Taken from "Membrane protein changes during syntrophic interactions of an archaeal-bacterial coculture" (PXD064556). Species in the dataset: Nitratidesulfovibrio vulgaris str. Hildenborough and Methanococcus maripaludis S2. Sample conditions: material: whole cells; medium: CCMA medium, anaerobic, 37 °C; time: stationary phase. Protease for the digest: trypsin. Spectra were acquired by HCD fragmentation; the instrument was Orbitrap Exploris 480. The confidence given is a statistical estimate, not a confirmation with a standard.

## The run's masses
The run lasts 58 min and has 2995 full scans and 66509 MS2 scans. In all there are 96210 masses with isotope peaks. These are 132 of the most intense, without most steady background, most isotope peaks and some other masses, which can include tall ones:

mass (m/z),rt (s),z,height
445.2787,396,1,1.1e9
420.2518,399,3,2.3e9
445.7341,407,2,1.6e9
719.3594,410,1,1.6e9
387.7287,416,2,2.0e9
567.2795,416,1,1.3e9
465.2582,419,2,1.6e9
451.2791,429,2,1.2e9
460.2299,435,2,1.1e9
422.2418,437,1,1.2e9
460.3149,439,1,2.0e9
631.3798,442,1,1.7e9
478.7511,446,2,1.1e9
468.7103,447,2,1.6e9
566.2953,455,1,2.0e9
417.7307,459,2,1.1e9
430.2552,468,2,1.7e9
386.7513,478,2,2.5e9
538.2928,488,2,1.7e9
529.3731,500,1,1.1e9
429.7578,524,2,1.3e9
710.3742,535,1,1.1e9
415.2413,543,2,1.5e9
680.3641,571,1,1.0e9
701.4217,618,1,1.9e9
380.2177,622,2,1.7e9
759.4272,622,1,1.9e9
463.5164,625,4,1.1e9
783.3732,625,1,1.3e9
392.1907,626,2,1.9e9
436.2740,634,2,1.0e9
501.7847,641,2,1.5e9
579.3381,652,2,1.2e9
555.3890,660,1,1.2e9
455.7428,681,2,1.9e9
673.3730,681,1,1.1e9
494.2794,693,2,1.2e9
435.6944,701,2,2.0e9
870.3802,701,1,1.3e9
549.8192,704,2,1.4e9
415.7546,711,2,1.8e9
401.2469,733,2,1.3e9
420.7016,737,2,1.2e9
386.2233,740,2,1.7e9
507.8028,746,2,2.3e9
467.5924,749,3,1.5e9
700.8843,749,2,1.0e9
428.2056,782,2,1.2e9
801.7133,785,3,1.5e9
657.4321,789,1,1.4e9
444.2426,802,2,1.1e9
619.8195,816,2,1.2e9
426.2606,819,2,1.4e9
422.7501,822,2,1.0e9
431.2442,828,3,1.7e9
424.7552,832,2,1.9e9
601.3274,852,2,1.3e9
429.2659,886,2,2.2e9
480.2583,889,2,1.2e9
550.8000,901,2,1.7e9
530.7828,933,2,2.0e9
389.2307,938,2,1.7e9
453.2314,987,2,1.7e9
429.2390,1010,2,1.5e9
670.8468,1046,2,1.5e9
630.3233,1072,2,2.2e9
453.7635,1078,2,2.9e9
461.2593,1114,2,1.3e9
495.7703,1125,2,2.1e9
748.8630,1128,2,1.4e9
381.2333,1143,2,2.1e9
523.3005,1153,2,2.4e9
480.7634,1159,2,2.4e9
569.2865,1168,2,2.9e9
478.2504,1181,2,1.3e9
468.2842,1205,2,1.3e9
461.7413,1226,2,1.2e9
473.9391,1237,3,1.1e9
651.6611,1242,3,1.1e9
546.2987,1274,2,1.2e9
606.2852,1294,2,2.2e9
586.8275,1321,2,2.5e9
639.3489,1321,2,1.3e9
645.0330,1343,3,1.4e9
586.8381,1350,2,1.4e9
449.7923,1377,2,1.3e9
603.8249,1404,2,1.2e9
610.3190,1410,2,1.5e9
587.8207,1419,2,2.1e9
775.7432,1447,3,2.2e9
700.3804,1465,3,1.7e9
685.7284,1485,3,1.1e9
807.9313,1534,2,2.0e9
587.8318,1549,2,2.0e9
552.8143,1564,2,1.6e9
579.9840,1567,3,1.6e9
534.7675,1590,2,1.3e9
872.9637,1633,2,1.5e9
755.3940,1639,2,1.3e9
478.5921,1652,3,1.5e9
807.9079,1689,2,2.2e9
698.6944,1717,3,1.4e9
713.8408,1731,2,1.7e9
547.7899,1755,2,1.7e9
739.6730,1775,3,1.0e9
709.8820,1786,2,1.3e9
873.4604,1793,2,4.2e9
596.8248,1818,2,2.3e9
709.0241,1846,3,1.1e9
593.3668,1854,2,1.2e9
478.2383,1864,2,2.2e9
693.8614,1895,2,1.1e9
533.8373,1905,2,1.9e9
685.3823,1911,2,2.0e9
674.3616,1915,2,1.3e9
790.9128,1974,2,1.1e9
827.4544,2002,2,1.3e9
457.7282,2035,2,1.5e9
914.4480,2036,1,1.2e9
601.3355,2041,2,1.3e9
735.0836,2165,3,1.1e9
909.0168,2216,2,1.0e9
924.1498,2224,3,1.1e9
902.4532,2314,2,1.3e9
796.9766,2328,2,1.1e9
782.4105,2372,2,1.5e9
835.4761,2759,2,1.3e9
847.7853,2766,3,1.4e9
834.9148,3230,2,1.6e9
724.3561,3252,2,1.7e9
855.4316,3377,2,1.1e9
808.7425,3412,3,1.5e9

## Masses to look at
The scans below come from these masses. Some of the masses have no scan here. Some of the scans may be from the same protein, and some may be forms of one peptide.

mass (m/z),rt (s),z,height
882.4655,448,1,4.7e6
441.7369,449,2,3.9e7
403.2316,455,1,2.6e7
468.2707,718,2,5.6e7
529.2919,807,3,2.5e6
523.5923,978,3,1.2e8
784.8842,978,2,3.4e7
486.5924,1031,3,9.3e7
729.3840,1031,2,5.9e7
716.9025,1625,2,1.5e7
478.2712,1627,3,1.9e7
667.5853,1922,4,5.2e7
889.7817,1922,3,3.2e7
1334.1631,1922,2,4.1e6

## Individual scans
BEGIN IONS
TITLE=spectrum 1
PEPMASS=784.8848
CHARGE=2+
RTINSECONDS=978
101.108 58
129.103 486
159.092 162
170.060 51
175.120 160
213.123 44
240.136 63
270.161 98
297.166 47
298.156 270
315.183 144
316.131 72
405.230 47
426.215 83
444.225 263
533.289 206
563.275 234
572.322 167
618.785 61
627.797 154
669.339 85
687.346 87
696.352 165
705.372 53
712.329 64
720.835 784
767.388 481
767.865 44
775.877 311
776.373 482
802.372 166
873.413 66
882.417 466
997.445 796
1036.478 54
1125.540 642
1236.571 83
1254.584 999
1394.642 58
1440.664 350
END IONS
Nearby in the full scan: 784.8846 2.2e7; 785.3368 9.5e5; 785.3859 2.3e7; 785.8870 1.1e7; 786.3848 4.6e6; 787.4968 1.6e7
Annotated peaks:
1254.584,y11
997.445,y9
720.835,y12^2
1125.540,y10
776.373,parent-NH3^2
767.388,y7
882.417,y8
1440.664,y12
775.877,parent-H2O^2
298.156,b2-NH3
444.225,b3
563.275,y10^2
533.289,y5
572.322,b4
802.372,b6
696.352,y6
159.092,immonium W
175.120,y1
627.797,y11^2
315.183,b2
687.346,b5
669.339,b5-H2O
426.215,b3-H2O
1236.571,y11-H2O
316.131,WE internal
873.413,b7
712.329,y12-NH3^2
618.785,y11-H2O^2
101.108,a1
1394.642,b12
1036.478,b8
405.230,y3
Best hit: KWEKDDAYGAMVR
Chance of being right: 0.99

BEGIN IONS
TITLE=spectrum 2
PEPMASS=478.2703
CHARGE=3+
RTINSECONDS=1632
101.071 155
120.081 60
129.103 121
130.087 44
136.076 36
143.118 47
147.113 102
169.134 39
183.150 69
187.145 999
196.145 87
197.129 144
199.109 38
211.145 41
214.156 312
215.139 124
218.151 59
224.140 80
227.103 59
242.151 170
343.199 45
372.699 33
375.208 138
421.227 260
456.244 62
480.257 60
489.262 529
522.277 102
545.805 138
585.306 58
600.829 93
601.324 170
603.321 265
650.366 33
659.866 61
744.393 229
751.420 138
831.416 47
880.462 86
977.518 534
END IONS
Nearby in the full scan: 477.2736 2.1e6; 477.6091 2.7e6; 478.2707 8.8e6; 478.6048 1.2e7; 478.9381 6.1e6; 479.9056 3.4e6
Annotated peaks:
187.145,a2
977.518,y8
489.262,y8^2
214.156,LQ-CO internal
603.321,PETKF internal
601.324,y10-NH3^2
242.151,LQ internal
101.071,immonium Q
197.129,b2-H2O
375.208,y3
751.420,y6
545.805,y9^2
215.139,b2
129.103,y1-H2O
522.277,y4
147.113,y1
600.829,y10-H2O^2
880.462,y7
183.150,LP-CO internal
456.244,PETK internal
480.257,y8-H2O^2
120.081,immonium F
227.103,PE internal
343.199,b3
130.087,y1-NH3
211.145,LP internal
199.109,PE-CO internal
650.366,y5
Best hit: TLQLPETKFPMK
Chance of being right: 0.99

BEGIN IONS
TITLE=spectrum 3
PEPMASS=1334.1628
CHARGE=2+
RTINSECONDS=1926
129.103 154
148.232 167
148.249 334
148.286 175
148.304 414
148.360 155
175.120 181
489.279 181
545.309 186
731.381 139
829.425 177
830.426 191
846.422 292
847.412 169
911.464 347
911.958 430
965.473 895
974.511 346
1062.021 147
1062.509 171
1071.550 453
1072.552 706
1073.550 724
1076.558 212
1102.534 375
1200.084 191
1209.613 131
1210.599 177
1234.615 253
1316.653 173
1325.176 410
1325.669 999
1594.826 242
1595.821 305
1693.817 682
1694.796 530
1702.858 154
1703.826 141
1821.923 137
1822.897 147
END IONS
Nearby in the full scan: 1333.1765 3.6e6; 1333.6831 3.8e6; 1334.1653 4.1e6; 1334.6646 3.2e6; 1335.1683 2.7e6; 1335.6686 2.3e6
Annotated peaks:
1325.669,parent-NH3^2
965.473,y9
1693.817,y15
1071.550,b10
911.958,y16^2 M+1
1325.176,parent-H2O^2
1102.534,y10
911.464,y16^2
974.511,b9
846.422,b8
1234.615,b11
545.309,b6
489.279,y5
175.120,y1
1316.653,b12-NH3
847.412,y15^2
1702.858,b15
1062.021,y18^2
731.381,b7
1821.923,y16
Best hit: LGVFGAWDKPYVTMHPSYEAATAR
Chance of being right: 0.90

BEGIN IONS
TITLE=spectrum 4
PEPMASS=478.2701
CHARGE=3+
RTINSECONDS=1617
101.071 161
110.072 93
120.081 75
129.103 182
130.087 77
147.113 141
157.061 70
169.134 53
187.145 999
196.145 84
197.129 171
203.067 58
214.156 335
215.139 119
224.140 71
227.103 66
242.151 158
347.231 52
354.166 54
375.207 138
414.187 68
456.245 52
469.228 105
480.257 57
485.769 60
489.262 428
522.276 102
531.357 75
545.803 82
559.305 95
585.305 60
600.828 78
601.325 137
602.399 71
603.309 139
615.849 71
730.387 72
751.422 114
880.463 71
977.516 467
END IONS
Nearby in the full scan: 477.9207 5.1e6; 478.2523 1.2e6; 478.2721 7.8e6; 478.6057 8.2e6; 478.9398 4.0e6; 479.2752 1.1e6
The same precursor as scan 2 and at about the same time. Recurring here: that scan's y1, y3, y4, y6, y7, y8, y8^2 and y9^2.
Annotated peaks:
187.145,a2
977.516,y8
489.262,y8^2
214.156,LQ-CO internal
129.103,y1-H2O
197.129,b2-H2O
101.071,immonium Q
242.151,LQ internal
147.113,y1
375.207,y3
601.325,y10-NH3^2
215.139,b2
751.422,y6
522.276,y4
545.803,y9^2
600.828,y10-H2O^2
130.087,y1-NH3
120.081,immonium F
880.463,y7
227.103,PE internal
480.257,y8-H2O^2
456.245,PETK internal
Best hit: TLQLPETKFPMK
Chance of being right: 0.99

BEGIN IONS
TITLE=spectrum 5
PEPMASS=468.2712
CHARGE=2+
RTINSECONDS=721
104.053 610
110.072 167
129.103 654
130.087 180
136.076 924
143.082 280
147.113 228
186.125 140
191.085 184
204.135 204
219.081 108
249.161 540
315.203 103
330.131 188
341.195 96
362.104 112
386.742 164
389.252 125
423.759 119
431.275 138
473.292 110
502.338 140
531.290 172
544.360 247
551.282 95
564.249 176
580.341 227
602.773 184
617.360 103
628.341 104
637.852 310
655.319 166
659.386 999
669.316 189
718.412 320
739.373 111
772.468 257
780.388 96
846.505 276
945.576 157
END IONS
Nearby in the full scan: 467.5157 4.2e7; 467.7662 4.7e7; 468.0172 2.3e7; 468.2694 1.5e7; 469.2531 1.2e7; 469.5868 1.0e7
Annotated peaks:
659.386,y5
136.076,immonium Y
129.103,y1-H2O
249.161,a2
772.468,y6
544.360,y4
147.113,y1
130.087,y1-NH3
386.742,y6^2
431.275,y3
Best hit: YLDIQRK
Chance of being right: 0.65
Could also be: YLDLRQK - 0.30
Different peptides fit this precursor.
Likely also present: MDDVVKTDIGKGK/3 at m/z 469.25, with y2 204.135, b3 362.104, y4 389.252, y5 502.338, y7 718.412, y8 846.505, y9 945.576

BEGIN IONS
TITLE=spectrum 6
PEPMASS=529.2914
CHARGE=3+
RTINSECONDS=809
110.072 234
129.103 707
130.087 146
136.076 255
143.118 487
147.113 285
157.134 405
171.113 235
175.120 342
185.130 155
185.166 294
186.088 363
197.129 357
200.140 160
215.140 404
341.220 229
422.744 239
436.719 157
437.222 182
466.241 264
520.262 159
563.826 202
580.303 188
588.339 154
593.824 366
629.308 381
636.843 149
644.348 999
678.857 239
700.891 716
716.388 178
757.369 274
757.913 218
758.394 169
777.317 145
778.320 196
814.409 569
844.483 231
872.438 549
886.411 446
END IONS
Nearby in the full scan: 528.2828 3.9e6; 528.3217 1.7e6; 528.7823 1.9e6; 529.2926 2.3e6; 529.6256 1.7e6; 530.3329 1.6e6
Annotated peaks:
644.348,y10^2
700.891,y11^2
129.103,y1-H2O
593.824,y9^2
186.088,b2
147.113,y1
757.913,y12^2
200.140,y3-NH3^2
520.262,b9^2
130.087,y1-NH3
Best hit: ANLTQREPEMLRK
Chance of being right: 0.99

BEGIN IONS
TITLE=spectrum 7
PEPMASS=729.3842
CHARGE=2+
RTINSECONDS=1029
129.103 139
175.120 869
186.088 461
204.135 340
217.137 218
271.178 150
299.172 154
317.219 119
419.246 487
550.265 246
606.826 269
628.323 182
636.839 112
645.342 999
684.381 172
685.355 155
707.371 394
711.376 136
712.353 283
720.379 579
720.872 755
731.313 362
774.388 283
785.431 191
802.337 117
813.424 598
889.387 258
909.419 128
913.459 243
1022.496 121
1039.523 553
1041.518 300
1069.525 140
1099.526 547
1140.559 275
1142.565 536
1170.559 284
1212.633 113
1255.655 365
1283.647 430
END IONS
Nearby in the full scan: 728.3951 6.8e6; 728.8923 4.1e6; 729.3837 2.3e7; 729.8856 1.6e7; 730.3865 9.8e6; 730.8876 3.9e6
Annotated peaks:
645.342,y5
175.120,y1
720.872,parent-NH3^2
813.424,b7
720.379,parent-H2O^2
1039.523,b9
1142.565,y9-NH3
419.246,y3
186.088,b2
1283.647,b11
1255.655,y10-NH3
1041.518,y8-NH3
1170.559,b10
774.388,y6
913.459,y7-NH3
785.431,a7
684.381,b6
685.355,y11-NH3^2
299.172,b3
271.178,a3
1022.496,b9-NH3
636.839,y10^2
Best hit: ANLTQREPEMLR
Chance of being right: 0.99

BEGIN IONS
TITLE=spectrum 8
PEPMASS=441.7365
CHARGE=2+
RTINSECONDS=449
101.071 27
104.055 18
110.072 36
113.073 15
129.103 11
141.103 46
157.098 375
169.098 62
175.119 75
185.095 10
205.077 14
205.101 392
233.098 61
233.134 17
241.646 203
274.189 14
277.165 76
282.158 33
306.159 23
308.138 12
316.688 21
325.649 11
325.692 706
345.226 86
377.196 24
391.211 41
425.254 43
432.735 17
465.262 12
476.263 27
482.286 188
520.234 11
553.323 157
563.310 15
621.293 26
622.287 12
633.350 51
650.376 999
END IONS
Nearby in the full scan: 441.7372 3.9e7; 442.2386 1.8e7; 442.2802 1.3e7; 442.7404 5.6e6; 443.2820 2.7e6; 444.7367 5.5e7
Annotated peaks:
650.376,y6
325.692,y6^2
205.101,a2
241.646,y4^2
482.286,y4
553.323,y5
345.226,y3
277.165,y5^2
175.119,y1
169.098,PA internal
233.098,b2
633.350,y6-NH3
141.103,PA-CO internal
391.211,y7^2
110.072,immonium H
476.263,PAHAV internal
377.196,PAHA internal
306.159,PAH internal
104.055,immonium M
233.134,y4-NH3^2
432.735,parent-H2O^2
274.189,y2
465.262,y4-NH3
520.234,b5-H2O
Best hit: TMPAHAVR
Chance of being right: 0.99

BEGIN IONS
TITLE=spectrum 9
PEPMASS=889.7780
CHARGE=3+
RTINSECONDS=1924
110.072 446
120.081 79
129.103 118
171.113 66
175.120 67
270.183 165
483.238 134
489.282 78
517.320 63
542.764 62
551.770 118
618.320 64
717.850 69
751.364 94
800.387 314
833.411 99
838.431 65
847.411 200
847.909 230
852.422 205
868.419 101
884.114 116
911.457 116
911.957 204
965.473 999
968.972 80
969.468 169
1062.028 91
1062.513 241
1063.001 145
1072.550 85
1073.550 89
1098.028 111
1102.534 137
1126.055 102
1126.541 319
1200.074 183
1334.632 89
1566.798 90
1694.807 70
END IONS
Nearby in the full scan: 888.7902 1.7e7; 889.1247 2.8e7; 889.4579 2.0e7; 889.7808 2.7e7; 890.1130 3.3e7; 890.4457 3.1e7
Same neutral mass as scan 3, at another charge and at about the same time. Shared peaks include scan 3's y1, y5, y9, y10, y15^2 and y16^2.
Annotated peaks:
965.473,y9
110.072,immonium H
847.909,y15^2 M+1
911.957,y16^2 M+1
847.411,y15^2
969.468,y17^2 M+1
270.183,b3
1102.534,y10
483.238,y9^2
551.770,y10^2
884.114,parent-NH3^3
911.457,y16^2
868.419,y8
1334.632,y12
968.972,y17^2
120.081,immonium F
489.282,y5
175.120,y1
171.113,b2
618.320,y6
542.764,y10-H2O^2
Best hit: LGVFGAWDKPYVTMHPSYEAATAR
Chance of being right: 0.99

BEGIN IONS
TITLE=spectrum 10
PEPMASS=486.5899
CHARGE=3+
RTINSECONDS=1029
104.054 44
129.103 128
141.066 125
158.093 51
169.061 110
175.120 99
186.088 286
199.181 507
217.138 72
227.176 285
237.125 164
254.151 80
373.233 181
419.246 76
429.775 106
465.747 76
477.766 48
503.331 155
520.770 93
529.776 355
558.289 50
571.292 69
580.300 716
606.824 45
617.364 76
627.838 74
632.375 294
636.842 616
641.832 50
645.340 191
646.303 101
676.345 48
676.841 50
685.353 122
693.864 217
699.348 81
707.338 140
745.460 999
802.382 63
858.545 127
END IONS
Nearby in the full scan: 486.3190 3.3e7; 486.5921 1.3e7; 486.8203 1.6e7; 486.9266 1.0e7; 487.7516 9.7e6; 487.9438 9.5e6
The same neutral mass as scan 7, in a different charge state and at about the same time. The peaks in common include scan 7's b2, y1, y3, y5 and y10^2.
Annotated peaks:
580.300,y9^2
636.842,y10^2
529.776,y8^2
186.088,b2
693.864,y11^2
645.340,y5
685.353,y11-NH3^2
169.061,b2-NH3
175.120,y1
520.770,y8-H2O^2
419.246,y3
465.747,y7^2
627.838,y10-H2O^2
571.292,y9-H2O^2
158.093,a2
104.054,immonium M
Best hit: ANLTQREPEMLR
Chance of being right: 0.99
Likely also present: IILESIRK/2 at m/z 486.32, with b2 227.176, y4 503.331, y5 632.375, y6 745.460, y7 858.545

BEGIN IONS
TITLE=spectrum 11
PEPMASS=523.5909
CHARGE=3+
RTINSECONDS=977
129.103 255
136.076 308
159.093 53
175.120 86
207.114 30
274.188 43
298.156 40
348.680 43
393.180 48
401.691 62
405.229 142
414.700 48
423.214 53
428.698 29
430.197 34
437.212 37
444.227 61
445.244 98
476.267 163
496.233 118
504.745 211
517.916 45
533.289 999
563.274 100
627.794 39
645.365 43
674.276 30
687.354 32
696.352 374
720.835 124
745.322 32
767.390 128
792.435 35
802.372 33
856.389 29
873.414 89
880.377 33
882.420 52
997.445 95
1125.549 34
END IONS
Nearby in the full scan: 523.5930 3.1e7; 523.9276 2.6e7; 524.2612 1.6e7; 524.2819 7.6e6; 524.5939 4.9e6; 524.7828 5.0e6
Same neutral mass as scan 1, at another charge and at about the same time. Shared peaks include scan 1's y6, y7, y8, y9, y10, y10^2, y11^2 and y12^2.
Annotated peaks:
533.289,y5
696.352,y6
136.076,immonium Y
476.267,y4
405.229,y3
767.390,y7
720.835,y12^2
563.274,y10^2
997.445,y9
873.414,b7
175.120,y1
401.691,b6^2
444.227,b3
159.093,immonium W
882.420,y8
393.180,b6-NH3^2
517.916,parent-NH3^3
274.188,y2
348.680,y6^2
298.156,b2-NH3
627.794,y11^2
437.212,b7^2
430.197,KDDA internal
1125.549,y10
802.372,b6
687.354,b5
428.698,b7-NH3^2
856.389,b7-NH3
Best hit: KWEKDDAYGAMVR
Chance of being right: 0.99

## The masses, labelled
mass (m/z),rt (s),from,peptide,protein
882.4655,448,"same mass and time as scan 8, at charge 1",TMPAHAVR,ileS
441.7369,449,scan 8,TMPAHAVR,ileS
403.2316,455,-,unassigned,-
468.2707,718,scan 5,YLDIQRK (uncertain),"ileS, if the peptide is right"
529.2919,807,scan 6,ANLTQREPEMLRK,ileS
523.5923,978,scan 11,KWEKDDAYGAMVR,ileS
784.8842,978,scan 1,KWEKDDAYGAMVR,ileS
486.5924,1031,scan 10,ANLTQREPEMLR,ileS
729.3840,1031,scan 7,ANLTQREPEMLR,ileS
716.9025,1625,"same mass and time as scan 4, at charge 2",TLQLPETKFPMK,ileS
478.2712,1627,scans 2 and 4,TLQLPETKFPMK,ileS
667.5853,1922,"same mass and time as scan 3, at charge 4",LGVFGAWDKPYVTMHPSYEAATAR,ileS
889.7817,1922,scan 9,LGVFGAWDKPYVTMHPSYEAATAR,ileS
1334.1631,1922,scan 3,LGVFGAWDKPYVTMHPSYEAATAR,ileS

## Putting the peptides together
- Scans 1, 2, 3, 4, 6, 7, 8, 9, 10 and 11: 6 peptides of Isoleucine--tRNA ligase (ileS, Q72AR5, Nitratidesulfovibrio vulgaris). These scans cover residues 7-43, 116-123 and 144-167 of its 938 residues. Scan 5 may belong here too.